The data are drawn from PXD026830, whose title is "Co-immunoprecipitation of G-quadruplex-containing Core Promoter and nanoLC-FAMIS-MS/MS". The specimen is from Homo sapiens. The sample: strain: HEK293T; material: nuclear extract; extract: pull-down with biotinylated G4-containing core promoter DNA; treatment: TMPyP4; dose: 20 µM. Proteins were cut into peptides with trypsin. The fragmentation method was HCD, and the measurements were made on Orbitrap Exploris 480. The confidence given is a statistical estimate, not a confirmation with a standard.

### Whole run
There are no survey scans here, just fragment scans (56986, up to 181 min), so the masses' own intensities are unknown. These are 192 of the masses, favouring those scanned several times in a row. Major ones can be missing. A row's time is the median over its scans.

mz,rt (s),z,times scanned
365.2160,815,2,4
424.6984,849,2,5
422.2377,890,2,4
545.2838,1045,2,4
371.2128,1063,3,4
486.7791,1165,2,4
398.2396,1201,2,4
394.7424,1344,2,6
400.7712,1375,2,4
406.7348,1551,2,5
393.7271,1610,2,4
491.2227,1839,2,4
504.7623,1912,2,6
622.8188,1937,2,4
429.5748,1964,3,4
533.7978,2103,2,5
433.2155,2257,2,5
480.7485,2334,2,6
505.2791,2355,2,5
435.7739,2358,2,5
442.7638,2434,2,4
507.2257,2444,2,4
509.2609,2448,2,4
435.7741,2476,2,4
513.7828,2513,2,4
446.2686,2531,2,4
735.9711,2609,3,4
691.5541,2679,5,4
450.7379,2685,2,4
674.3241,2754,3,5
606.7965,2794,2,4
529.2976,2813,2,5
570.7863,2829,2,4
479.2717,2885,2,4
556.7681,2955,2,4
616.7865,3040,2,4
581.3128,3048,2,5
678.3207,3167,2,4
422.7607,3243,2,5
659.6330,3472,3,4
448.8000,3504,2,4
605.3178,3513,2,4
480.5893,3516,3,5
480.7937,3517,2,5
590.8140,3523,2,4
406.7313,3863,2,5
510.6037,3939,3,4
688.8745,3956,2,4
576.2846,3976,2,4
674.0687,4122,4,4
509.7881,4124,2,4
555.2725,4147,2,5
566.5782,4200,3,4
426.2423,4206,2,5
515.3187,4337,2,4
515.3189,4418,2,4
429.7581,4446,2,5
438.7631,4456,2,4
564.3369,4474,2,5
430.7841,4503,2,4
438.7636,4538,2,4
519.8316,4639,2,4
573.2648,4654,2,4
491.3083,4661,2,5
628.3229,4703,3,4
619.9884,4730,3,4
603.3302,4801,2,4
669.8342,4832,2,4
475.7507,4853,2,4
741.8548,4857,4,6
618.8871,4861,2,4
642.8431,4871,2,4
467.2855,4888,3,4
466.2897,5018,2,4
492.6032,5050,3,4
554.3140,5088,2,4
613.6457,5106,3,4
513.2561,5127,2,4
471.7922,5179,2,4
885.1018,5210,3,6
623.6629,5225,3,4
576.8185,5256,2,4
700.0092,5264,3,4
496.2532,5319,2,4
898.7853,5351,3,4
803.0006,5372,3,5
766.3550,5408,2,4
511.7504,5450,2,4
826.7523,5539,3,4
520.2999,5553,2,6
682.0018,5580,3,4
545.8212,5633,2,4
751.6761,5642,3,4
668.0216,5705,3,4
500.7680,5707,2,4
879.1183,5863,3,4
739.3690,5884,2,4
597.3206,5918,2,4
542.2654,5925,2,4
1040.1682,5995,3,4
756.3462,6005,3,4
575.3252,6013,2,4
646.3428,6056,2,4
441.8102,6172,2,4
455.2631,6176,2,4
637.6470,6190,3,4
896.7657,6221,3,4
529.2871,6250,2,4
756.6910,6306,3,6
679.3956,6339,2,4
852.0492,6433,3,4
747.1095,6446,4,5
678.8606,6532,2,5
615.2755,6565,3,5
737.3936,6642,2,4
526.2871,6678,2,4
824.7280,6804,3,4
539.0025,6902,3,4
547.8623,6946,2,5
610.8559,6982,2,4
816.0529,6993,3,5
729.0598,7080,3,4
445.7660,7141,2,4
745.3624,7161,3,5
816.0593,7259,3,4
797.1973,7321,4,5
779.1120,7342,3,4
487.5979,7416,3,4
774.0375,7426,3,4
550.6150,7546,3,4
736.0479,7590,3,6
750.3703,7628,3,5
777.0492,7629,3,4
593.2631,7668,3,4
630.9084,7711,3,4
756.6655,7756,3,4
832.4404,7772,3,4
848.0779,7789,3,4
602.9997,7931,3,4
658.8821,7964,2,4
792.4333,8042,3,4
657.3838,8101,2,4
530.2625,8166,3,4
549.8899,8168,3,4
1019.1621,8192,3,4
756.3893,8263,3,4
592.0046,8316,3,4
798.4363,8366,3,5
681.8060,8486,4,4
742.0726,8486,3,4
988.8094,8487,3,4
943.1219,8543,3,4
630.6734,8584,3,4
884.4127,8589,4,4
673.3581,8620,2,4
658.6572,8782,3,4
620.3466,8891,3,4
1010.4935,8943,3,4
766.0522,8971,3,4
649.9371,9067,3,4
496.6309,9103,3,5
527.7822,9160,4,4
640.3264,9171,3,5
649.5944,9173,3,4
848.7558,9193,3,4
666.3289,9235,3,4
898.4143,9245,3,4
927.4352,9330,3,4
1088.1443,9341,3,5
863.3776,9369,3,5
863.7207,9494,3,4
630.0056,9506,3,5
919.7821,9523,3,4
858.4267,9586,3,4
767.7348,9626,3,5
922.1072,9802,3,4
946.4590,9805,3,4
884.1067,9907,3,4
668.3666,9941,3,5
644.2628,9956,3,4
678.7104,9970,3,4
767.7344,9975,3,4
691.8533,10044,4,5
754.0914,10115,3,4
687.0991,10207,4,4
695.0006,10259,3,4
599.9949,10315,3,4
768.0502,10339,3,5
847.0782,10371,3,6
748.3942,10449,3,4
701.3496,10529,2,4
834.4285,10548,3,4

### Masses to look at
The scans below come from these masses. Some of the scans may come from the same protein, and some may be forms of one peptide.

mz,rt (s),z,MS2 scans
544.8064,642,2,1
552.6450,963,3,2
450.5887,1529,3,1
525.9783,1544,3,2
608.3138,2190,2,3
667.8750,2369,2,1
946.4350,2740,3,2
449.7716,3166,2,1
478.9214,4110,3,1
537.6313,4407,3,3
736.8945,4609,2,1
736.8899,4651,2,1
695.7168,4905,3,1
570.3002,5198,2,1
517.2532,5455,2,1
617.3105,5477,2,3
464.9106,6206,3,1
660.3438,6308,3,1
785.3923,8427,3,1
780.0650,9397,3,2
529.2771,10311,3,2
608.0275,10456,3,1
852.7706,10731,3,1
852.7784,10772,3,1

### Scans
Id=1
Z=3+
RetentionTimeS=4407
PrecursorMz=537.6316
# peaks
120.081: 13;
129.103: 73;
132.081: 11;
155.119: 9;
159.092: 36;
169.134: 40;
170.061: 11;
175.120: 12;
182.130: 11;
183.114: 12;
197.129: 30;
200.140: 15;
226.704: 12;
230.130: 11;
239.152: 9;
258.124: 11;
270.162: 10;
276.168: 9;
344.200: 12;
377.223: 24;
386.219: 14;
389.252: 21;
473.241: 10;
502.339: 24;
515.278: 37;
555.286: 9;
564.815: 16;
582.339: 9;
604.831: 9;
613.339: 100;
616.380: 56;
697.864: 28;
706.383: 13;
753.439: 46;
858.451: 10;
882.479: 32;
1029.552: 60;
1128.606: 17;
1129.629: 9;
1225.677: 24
ID: YHLVQQLFPGPGVR (about even, 60%)
Source protein: Fanconi anemia group F protein (FANCF, Q9NPI8), if the peptide is right
Assigned peaks:
b8	1029.552
b8^2	515.278
b7	882.479
a3	386.219
imm. F	120.081
y1	175.120
y6	582.339
b9-NH3^2	555.286

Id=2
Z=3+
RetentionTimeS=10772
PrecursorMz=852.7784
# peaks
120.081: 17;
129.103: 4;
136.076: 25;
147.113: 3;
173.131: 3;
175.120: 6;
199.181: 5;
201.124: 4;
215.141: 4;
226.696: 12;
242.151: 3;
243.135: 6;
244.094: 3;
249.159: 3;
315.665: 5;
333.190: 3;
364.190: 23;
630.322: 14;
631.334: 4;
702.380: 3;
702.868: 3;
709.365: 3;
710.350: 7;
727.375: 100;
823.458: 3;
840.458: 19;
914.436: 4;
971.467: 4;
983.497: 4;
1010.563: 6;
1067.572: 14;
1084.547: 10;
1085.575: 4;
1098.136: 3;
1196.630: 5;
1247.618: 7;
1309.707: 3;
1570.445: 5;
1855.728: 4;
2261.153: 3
ID: FGFSSGAFLGLYLEGGLLPPAESAR (almost certain, 99%)
Source protein: Coilin (COIL, P38432)
Assigned peaks:
y7	727.375
imm. Y	136.076
y7^2	364.190
y8	840.458
imm. F	120.081
y6	630.322
y11	1067.572
b11	1084.547
y7-NH3	710.350
b12	1247.618
internal-LE	243.135
y1	175.120
y10	1010.563
y12	1196.630
y6^2	315.665
b10	971.467
b9	914.436
internal-LE-CO	215.141
y3	333.190
y7-H2O	709.365
y13	1309.707
internal-EGG	244.094

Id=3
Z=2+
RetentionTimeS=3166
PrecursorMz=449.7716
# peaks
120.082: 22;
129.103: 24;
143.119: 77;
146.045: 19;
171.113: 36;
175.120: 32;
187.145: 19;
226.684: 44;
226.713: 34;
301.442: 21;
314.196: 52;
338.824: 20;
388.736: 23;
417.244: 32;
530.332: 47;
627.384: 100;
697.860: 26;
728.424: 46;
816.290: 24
ID: GITPLLER (almost certain, 99%)
Source protein: Pre-mRNA-processing-splicing factor 8 (PRPF8, Q6P2Q9)
Assigned peaks:
y5	627.384
a2	143.119
y5^2	314.196
y4	530.332
y6	728.424
b2	171.113
y3	417.244
y1	175.120

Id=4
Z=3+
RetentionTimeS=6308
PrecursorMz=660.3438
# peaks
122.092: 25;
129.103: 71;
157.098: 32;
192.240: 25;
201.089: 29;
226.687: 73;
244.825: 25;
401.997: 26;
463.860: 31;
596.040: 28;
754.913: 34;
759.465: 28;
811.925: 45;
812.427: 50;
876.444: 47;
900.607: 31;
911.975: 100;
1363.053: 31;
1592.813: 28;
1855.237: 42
ID: no confident match

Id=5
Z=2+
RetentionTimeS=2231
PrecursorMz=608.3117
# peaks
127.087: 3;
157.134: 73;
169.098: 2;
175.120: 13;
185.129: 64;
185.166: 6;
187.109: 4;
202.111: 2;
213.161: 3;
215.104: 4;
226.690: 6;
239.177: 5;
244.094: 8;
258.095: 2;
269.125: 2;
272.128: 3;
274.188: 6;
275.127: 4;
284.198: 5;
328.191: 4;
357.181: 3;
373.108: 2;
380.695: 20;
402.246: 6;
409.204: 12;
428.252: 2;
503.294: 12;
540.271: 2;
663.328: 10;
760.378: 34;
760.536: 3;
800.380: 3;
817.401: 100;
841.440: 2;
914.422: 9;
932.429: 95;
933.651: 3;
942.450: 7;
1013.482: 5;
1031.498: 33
ID: ALVDGPC[Carbamidomethyl]TQVR (almost certain, 99%)
Source protein: Large ribosomal subunit protein eL14 (RPL14, P50914)
Assigned peaks:
y7	817.401
y8	932.429
a2	157.134
b2	185.129
y6	760.378
y9	1031.498
y6^2	380.695
y1	175.120
y4	503.294
y7^2	409.204
y5	663.328
y8-H2O	914.422
y2	274.188
y3	402.246
internal-LV-CO	185.166
b3	284.198
y9-H2O	1013.482
internal-VD	215.104
internal-VD-CO	187.109
y7-NH3	800.380
internal-LV	213.161

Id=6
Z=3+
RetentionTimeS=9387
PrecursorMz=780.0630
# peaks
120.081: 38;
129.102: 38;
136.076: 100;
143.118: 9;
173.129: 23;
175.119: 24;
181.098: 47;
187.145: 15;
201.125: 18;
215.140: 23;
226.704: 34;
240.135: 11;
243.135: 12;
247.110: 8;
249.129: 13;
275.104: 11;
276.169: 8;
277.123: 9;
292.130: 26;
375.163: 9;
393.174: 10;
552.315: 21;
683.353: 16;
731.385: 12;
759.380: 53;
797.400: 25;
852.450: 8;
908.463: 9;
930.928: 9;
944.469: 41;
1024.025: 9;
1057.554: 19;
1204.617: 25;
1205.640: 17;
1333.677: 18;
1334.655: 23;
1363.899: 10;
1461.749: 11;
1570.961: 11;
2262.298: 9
ID: YQTLELEKEFLFNMYLTR (almost certain, 99%)
Source protein: Homeobox protein Hox-B9 (HOXB9, P17482) (or a close relative)
Assigned peaks:
imm. Y	136.076
y7	944.469
imm. F	120.081
b2	292.130
y9	1204.617
y6	797.400
y1	175.119
internal-TL	215.140
y4	552.315
y8	1057.554
y10	1333.677
y5	683.353
internal-TL-CO	187.145
internal-LE	243.135
y11^2	731.385
b2-NH3	275.104
y11	1461.749
b3	393.174
y16^2	1024.025
y14-NH3^2	908.463
b3-H2O	375.163
y13^2	852.450
y2	276.169

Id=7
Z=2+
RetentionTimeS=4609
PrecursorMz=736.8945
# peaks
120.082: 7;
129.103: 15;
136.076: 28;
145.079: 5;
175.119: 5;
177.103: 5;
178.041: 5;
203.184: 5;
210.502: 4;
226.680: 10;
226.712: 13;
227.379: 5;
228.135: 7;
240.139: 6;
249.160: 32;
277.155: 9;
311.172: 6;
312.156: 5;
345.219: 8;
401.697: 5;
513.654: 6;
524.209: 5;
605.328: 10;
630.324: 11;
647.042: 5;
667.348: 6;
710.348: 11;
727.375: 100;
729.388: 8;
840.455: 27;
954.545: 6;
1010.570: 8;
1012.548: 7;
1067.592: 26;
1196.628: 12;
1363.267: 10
Against scan 2, this peptide measures about 1083.54 Da lighter. The peaks in common include that scan's y1, y6, y7, y8, y10, y11 and y12.
ID: YLEGGLLPPAESAR (highly likely, 90%)
Source protein: Coilin (COIL, P38432)
Assigned peaks:
y7	727.375
a2	249.160
imm. Y	136.076
y8	840.455
y11	1067.592
y12	1196.628
y7-NH3	710.348
y6	630.324
b2	277.155
y10	1010.570
internal-GGL	228.135
y1	175.119

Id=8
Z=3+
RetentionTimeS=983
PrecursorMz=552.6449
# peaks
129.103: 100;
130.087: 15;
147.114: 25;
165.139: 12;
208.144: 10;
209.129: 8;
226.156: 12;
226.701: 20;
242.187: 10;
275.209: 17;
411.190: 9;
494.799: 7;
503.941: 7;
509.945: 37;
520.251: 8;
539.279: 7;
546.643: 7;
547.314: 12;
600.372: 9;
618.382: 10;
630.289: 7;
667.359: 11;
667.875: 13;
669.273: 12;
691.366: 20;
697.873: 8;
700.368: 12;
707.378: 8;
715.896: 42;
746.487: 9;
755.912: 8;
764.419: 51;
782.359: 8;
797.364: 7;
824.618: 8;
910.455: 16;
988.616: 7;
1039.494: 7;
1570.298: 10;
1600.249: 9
ID: KPPTDEELKETIKK (almost certain, 99%)
Source protein: Protein DEK (DEK, P35659)
Assigned peaks:
y1-H2O	129.103
y13^2	764.419
y12^2	715.896
y13^3	509.945
y1	147.114
b12^2	691.366
y2	275.209
b8	910.455
y1-NH3	130.087
internal-PPTDEE	669.273
b2	226.156
y11^2	667.359
b2-H2O	208.144
internal-LK	242.187
y5	618.382
y6	746.487
y5-H2O	600.372
internal-PPTD	411.190
y13-NH3^2	755.912
y12-NH3^2	707.378
b2-NH3	209.129
b5	539.279
prec-H2O^3	546.643
b7	797.364
y8^2	494.799
y8	988.616

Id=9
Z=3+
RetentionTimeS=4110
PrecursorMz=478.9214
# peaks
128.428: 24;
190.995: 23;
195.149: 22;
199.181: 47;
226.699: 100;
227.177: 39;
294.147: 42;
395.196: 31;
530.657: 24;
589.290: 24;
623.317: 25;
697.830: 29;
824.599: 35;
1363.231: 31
ID: LLASANLEEVTM[Oxidation]K (highly likely, 90%)
Source protein: Protein DEK (DEK, P35659)
Assigned peaks:
a2	199.181
y2	294.147
b2	227.177
y3	395.196
y5	623.317

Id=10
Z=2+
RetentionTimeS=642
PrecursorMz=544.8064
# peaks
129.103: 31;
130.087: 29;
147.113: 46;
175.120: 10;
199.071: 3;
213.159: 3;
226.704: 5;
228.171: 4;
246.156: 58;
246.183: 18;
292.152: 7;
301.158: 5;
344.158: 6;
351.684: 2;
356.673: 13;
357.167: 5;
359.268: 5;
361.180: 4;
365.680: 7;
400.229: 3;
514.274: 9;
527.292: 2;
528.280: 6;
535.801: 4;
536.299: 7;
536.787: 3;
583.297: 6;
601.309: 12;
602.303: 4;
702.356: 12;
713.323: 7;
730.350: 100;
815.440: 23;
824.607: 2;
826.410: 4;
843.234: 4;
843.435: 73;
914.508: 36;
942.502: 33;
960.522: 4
ID: RSGVNSELVK (almost certain, 99%)
Source protein: Protein DEK (DEK, P35659)
Assigned peaks:
b7	730.350
b8	843.435
y1	147.113
y9-H2O	914.508
b9	942.502
y1-H2O	129.103
y1-NH3	130.087
a8	815.440
y2	246.183
b7-H2O^2	356.673
a7	702.356
b6	601.309
b5	514.274
b7^2	365.680
prec-NH3^2	536.299
b7-NH3	713.323
b6-H2O^2	292.152
b6-H2O	583.297
b7-NH3^2	357.167
y3	359.268
b3	301.158
prec-H2O^2	535.801
b8-NH3	826.410
y2-H2O	228.171
b4	400.229
internal-LV	213.159

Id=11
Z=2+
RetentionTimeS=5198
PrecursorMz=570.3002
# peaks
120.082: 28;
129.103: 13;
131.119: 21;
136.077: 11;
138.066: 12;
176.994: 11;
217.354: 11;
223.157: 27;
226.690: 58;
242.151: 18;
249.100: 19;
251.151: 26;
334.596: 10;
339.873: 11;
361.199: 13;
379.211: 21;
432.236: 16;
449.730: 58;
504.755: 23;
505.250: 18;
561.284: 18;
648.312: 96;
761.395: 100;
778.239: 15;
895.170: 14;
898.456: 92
ID: LQHLSEAWR (almost certain, 99%)
Source protein: Pre-mRNA-processing-splicing factor 8 (PRPF8, Q6P2Q9)
Assigned peaks:
y6	761.395
y5	648.312
y7	898.456
y7^2	449.730
internal-HL-CO	223.157
internal-HL	251.151
y8-H2O^2	504.755
b3	379.211
b2	242.151
y4	561.284
y8-NH3^2	505.250
y3	432.236
y2	361.199

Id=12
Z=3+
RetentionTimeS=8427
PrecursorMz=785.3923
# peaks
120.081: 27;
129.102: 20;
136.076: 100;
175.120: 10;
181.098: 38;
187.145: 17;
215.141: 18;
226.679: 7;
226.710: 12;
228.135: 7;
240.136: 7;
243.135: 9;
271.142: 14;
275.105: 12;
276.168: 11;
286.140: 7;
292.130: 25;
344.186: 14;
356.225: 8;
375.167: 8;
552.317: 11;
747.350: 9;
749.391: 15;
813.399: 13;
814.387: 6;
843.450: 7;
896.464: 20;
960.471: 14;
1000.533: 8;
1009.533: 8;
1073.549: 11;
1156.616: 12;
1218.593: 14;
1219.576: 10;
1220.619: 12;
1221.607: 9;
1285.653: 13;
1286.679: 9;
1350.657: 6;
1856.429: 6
Against scan 6, this peptide measures about 15.99 Da heavier. The peaks in common include scan 6's b2, y1, y2 and y4. Moved by the same mass: that scan's y6 to 813.399, y7 to 960.471, y8 to 1073.549, y9 to 1220.619.
ID: YQTLELEKEFLFNM[Oxidation]YLTR (highly likely, 90%)
Source protein: Homeobox protein Hox-B9 (HOXB9, P17482) (or a close relative)
Assigned peaks:
imm. Y	136.076
imm. F	120.081
b2	292.130
y7-CH4SO	896.464
internal-TL	215.141
internal-TL-CO	187.145
y7	960.471
internal-TLE	344.186
y6	813.399
b2-NH3	275.105
y9	1220.619
y9-CH4SO	1156.616
y4	552.317
y8	1073.549
y2	276.168
y1	175.120
internal-LE	243.135
b3-H2O	375.167

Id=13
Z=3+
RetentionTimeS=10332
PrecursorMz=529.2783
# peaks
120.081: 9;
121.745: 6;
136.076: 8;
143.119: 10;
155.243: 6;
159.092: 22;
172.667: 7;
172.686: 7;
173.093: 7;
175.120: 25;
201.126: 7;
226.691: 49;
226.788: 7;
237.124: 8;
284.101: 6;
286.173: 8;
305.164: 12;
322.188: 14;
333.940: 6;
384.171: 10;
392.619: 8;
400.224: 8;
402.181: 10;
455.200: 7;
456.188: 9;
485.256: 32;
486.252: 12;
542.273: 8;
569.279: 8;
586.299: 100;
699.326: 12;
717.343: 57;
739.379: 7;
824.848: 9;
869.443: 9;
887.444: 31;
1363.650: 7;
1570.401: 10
ID: WNTALIGLMTYFR (almost certain, 99%)
Source protein: Pre-mRNA-processing-splicing factor 8 (PRPF8, Q6P2Q9)
Assigned peaks:
b5	586.299
y5	717.343
y3	485.256
y7	887.444
y1	175.120
imm. W	159.092
y2	322.188
y2-NH3	305.164
y5-H2O	699.326
b3-H2O	384.171
b3	402.181
imm. F	120.081
y7-H2O	869.443
b4-NH3	456.188
internal-NTAL	400.224
b5-NH3	569.279
imm. Y	136.076
b7-NH3	739.379
internal-TA	173.093
b4-H2O	455.200
b2-NH3	284.101

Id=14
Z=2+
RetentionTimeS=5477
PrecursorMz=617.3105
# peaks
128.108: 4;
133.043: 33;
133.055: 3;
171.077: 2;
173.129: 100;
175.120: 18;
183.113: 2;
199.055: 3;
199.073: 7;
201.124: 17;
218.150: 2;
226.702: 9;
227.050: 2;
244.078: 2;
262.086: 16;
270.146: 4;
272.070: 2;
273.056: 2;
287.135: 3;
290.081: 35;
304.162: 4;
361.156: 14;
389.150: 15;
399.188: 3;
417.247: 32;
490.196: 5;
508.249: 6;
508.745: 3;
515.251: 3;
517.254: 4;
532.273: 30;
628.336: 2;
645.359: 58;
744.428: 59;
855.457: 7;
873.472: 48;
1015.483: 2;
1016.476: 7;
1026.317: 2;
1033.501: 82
ID: SIC[Carbamidomethyl]EVLDLER (almost certain, 99%)
Source protein: Protein DEK (DEK, P35659)
Assigned peaks:
a2	173.129
y8	1033.501
y6	744.428
y5	645.359
y7	873.472
internal-C[Carbamidomethyl]E	290.081
imm. C(cam)	133.043
y3	417.247
y4	532.273
y1	175.120
b2	201.124
internal-C[Carbamidomethyl]E-CO	262.086
internal-C[Carbamidomethyl]EV	389.150
b3	361.156
y7-H2O	855.457
y8-NH3	1016.476
y8-H2O^2	508.249
b4	490.196
y8^2	517.254
y2	304.162
y4-NH3	515.251
y2-NH3	287.135
y8-NH3^2	508.745
internal-C[Carbamidomethyl]E-H2O	272.070
b2-H2O	183.113
y8-H2O	1015.483
y5-NH3	628.336

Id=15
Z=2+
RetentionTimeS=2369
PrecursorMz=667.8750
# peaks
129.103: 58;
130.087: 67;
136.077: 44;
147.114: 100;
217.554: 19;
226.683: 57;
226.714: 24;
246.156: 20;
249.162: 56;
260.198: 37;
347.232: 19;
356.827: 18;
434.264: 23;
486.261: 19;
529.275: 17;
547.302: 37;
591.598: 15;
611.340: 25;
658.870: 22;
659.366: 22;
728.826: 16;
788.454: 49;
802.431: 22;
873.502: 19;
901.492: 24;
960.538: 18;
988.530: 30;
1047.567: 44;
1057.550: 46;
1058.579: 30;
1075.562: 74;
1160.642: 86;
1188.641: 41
ID: LYNRPGTVSSLK (almost certain, 99%)
Source protein: Protein DEK (DEK, P35659)
Assigned peaks:
y1	147.114
a11	1160.642
b10	1075.562
y1-NH3	130.087
y1-H2O	129.103
a2	249.162
y8	788.454
b10-H2O	1057.550
imm. Y	136.077
a10	1047.567
b11	1188.641
y2	260.198
b4	547.302
b9	988.530
y11^2	611.340
b8	901.492
y4	434.264
prec-NH3^2	659.366
b7	802.431
prec-H2O^2	658.870
a8	873.502
y3	347.232
b9-NH3^2	486.261
a9	960.538
b10-H2O^2	529.275

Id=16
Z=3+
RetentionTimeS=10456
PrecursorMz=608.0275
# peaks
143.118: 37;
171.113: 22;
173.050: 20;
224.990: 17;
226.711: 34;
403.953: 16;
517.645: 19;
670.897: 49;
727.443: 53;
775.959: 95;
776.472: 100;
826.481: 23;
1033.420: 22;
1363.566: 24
ID: GITPLLERWLGNLLAR (highly likely, 90%)
Source protein: Pre-mRNA-processing-splicing factor 8 (PRPF8, Q6P2Q9)
Assigned peaks:
y13^2	775.959
y12^2	727.443
y11^2	670.897
a2	143.118
y14^2	826.481
b2	171.113
y13^3	517.645

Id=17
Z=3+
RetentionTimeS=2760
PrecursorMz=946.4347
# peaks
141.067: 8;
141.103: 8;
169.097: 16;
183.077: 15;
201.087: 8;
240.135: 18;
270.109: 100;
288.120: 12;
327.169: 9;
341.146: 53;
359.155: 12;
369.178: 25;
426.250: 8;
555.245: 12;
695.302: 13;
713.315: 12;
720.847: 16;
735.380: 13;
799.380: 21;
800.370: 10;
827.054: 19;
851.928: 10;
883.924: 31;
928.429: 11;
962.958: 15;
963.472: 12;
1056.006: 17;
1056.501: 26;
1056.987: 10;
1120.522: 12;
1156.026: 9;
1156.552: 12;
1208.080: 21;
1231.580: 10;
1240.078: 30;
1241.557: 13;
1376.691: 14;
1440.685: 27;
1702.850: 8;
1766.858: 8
ID: [Acetyl]-SASAPAAEGEGTPTQPASEKEPEM[Oxidation]PGPR (highly likely, 90%)
Source protein: Protein DEK (DEK, P35659)
Assigned peaks:
b3-H2O	270.109
b4-H2O	341.146
y16^2	883.924
y24^2	1240.078
y13	1440.685
y9	1056.501
internal-PAAE	369.178
y7	799.380
y24-CH4SO^2	1208.080
internal-APA	240.135
y20^2	1056.006
internal-AP	169.097
y13^2	720.847
y18^2	962.958
b2-H2O	183.077
y13-CH4SO	1376.691
y7-CH4SO	735.380
b3	288.120
y21^2	1120.522
internal-PAAEGE	555.245
b4	359.155
y8	928.429
y16-CH4SO^2	851.928
y24-NH3^2	1231.580
y22^2	1156.026
internal-PTQ	327.169
y4	426.250
b2	201.087
y16	1766.858
y16-CH4SO	1702.850
internal-AP-CO	141.103

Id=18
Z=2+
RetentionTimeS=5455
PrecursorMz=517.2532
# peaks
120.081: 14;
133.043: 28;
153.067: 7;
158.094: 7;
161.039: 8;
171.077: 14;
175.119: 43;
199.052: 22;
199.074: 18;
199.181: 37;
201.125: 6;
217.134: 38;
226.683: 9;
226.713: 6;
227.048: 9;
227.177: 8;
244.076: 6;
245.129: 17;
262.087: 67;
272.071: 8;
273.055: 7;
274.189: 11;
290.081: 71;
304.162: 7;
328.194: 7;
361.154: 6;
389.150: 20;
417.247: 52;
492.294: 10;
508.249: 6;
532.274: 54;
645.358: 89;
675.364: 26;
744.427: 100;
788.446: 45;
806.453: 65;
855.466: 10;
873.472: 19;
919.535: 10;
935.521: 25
Compared with scan 14, the neutral mass is about 200.11 Da lighter. Shared peaks include scan 14's y1, y2, y3, y4, y5, y6 and y7. Moved by the same mass: scan 14's b4 to 290.081 (b2 here).
ID: C[Carbamidomethyl]EVLDLER (almost certain, 99%)
Source protein: Protein DEK (DEK, P35659)
Assigned peaks:
y6	744.427
y5	645.358
b2	290.081
a2	262.087
y4	532.274
y3	417.247
y1	175.119
a1	133.043
b3	389.150
y7	873.472
y7-H2O	855.466
b2-H2O	272.071
y2	304.162
y1-NH3	158.094
prec-H2O^2	508.249
a3	361.154

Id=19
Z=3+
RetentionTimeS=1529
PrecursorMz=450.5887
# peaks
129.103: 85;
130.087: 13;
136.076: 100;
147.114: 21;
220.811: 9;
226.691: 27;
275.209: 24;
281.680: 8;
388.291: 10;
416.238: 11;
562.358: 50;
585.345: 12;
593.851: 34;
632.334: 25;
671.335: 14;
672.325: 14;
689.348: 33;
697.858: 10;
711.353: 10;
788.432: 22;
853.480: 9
ID: YNRPGTVSSLKK (almost certain, 99%)
Source protein: Protein DEK (DEK, P35659)
Assigned peaks:
imm. Y	136.076
y1-H2O	129.103
y5	562.358
y11^2	593.851
b6	689.348
y2	275.209
y1	147.114
b6-H2O	671.335
y1-NH3	130.087
y11-NH3^2	585.345
y3	388.291
y5^2	281.680

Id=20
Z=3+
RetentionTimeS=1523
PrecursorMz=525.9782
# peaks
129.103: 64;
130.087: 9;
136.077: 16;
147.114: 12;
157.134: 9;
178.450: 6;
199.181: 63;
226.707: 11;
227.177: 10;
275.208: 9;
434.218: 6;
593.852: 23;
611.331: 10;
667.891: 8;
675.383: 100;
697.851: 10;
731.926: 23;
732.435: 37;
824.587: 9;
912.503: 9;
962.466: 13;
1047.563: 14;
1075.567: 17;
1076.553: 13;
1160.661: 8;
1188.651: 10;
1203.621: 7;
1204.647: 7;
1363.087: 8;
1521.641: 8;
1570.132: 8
Relative to scan 19, the neutral mass is about 226.17 Da heavier. Recurring here: scan 19's y1, y2 and y11^2.
ID: LLYNRPGTVSSLKK (highly likely, 90%)
Source protein: Protein DEK (DEK, P35659)
Assigned peaks:
y12^2	675.383
y1-H2O	129.103
a2	199.181
y13^2	731.926
y11^2	593.852
imm. Y	136.077
y1	147.114
b2	227.177
b11	1188.651
y1-NH3	130.087
y2	275.208
internal-YNR	434.218

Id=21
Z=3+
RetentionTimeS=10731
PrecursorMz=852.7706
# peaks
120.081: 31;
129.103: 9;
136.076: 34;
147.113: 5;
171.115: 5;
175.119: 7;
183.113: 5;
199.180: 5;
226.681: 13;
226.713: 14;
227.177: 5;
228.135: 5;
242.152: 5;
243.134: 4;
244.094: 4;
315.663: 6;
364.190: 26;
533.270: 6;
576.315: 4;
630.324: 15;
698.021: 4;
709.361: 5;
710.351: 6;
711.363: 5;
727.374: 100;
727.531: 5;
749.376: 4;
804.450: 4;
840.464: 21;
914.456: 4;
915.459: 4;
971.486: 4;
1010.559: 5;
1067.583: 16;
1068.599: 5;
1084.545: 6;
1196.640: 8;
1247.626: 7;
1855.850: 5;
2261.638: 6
Same precursor as scan 2. Recurring here: that scan's y6, y6^2, y7, y7^2, y8, y10, y11 and y12.
ID: FGFSSGAFLGLYLEGGLLPPAESAR (highly likely, 90%)
Source protein: Coilin (COIL, P38432)
Assigned peaks:
y7	727.374
imm. Y	136.076
imm. F	120.081
y7^2	364.190
y8	840.464
y11	1067.583
y6	630.324
y12	1196.640
y1	175.119
b12	1247.626
b11	1084.545
y5	533.270
y6^2	315.663
y7-NH3	710.351
internal-LL	227.177
internal-GGL	228.135
y7-H2O	709.361
internal-LL-CO	199.180
internal-LG	171.115
y10	1010.559
b9 isotope	915.459
b9	914.456
internal-LE	243.134
internal-EGG	244.094

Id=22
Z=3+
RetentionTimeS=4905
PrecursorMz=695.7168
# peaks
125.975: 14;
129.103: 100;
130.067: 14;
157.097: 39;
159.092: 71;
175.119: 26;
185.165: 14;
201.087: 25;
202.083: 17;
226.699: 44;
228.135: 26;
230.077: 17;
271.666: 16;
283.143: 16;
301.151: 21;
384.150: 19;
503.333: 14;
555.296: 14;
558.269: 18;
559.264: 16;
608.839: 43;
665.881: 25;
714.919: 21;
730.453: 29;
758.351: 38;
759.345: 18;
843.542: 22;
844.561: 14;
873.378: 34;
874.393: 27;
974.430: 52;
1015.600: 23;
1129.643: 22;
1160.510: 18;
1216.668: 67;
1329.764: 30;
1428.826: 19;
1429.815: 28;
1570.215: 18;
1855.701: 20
ID: GVAENSVVISNGDINLSLRK (almost certain, 99%)
Source protein: Coilin (COIL, P38432)
Assigned peaks:
a2	129.103
y11	1216.668
y11^2	608.839
b2	157.097
y12	1329.764
y6	730.453
b3	228.135
internal-AE	201.087
y9	1015.600
y7	843.542
y10	1129.643
internal-NSV	301.151
y13^2	714.919
y13	1428.826
internal-NS	202.083
internal-NSV-H2O	283.143
y4	503.333
Likely interfering peptide: DNWTDAEGYYR [z=2] - y1 175.119, b2 230.077, y4 558.269, y6 758.351, y7 873.378, y8 974.430, y9 1160.510

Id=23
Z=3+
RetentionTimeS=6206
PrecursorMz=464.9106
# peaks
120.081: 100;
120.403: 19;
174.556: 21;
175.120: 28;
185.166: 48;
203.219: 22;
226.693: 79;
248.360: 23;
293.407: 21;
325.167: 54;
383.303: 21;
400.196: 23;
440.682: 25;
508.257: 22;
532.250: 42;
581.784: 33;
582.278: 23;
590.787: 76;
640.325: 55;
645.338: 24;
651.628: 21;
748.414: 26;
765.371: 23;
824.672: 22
ID: LVAIVDVIDQNR, carrying a potassium ion in place of a proton (+37.956 Da) at an undetermined site (about even, 40%)
Source protein: Large ribosomal subunit protein eL14 (RPL14, P50914), if the peptide is right
Assigned peaks:
y10^2	590.787
y11^2	640.325
a2	185.166
y4	532.250
y10-H2O^2	581.784
y1	175.120
b7	748.414
y7-NH3^2	440.682
y5	645.338
y10-NH3^2	582.278
y3-NH3	400.196

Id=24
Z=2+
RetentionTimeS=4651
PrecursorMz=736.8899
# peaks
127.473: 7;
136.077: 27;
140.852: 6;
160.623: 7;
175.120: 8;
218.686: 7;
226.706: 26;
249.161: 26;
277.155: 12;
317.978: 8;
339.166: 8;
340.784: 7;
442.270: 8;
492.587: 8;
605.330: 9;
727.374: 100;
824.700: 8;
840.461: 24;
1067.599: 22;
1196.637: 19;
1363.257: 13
The same precursor as scan 7. Recurring here: scan 7's b2, y1, y7, y8, y11 and y12.
ID: YLEGGLLPPAESAR (highly likely, 90%)
Source protein: Coilin (COIL, P38432)
Assigned peaks:
y7	727.374
imm. Y	136.077
a2	249.161
y8	840.461
y11	1067.599
y12	1196.637
b2	277.155
y1	175.120

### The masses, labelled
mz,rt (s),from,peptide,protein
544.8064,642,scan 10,RSGVNSELVK,DEK
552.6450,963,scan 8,KPPTDEELKETIKK,DEK
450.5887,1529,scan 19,YNRPGTVSSLKK,DEK
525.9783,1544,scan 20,LLYNRPGTVSSLKK,DEK
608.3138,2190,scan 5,ALVDGPC[Carbamidomethyl]TQVR,RPL14
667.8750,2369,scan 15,LYNRPGTVSSLK,DEK
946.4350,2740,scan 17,[Acetyl]-SASAPAAEGEGTPTQPASEKEPEM[Oxidation]PGPR,DEK
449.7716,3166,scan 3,GITPLLER,PRPF8
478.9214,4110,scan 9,LLASANLEEVTM[Oxidation]K,DEK
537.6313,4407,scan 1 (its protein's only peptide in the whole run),YHLVQQLFPGPGVR (uncertain),"FANCF, if the peptide is right (rests on one peptide)"
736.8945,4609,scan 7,YLEGGLLPPAESAR,COIL
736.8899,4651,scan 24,YLEGGLLPPAESAR,COIL
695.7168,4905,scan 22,GVAENSVVISNGDINLSLRK,COIL
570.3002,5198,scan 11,LQHLSEAWR,PRPF8
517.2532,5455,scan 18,C[Carbamidomethyl]EVLDLER,DEK
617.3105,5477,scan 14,SIC[Carbamidomethyl]EVLDLER,DEK
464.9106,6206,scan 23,LVAIVDVIDQNR + a potassium ion in place of a proton (+37.956 Da) (site open) (only a guess),"RPL14, if the peptide is right"
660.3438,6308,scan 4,unassigned,-
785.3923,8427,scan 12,YQTLELEKEFLFNM[Oxidation]YLTR,HOXB9 (or a close relative)
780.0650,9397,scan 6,YQTLELEKEFLFNMYLTR,HOXB9 (or a close relative)
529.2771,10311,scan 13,WNTALIGLMTYFR,PRPF8
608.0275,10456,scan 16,GITPLLERWLGNLLAR,PRPF8
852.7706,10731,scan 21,FGFSSGAFLGLYLEGGLLPPAESAR,COIL
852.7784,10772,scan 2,FGFSSGAFLGLYLEGGLLPPAESAR,COIL

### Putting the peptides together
- Scans 2, 7, 21, 22 and 24: 3 peptides of Coilin (COIL, P38432). These scans cover residues 49-73 and 89-108 of its 576 residues.
- Scans 3, 11, 13 and 16: 4 peptides of Pre-mRNA-processing-splicing factor 8 (PRPF8, Q6P2Q9). These scans cover residues 643-658, 710-718 and 1263-1275 of its 2335 residues.
- Scans 8, 9, 10, 14, 15, 17, 18, 19 and 20: 9 peptides of Protein DEK (DEK, P35659). These scans cover residues 2-29, 112-125, 159-177 and 318-344 of its 375 residues.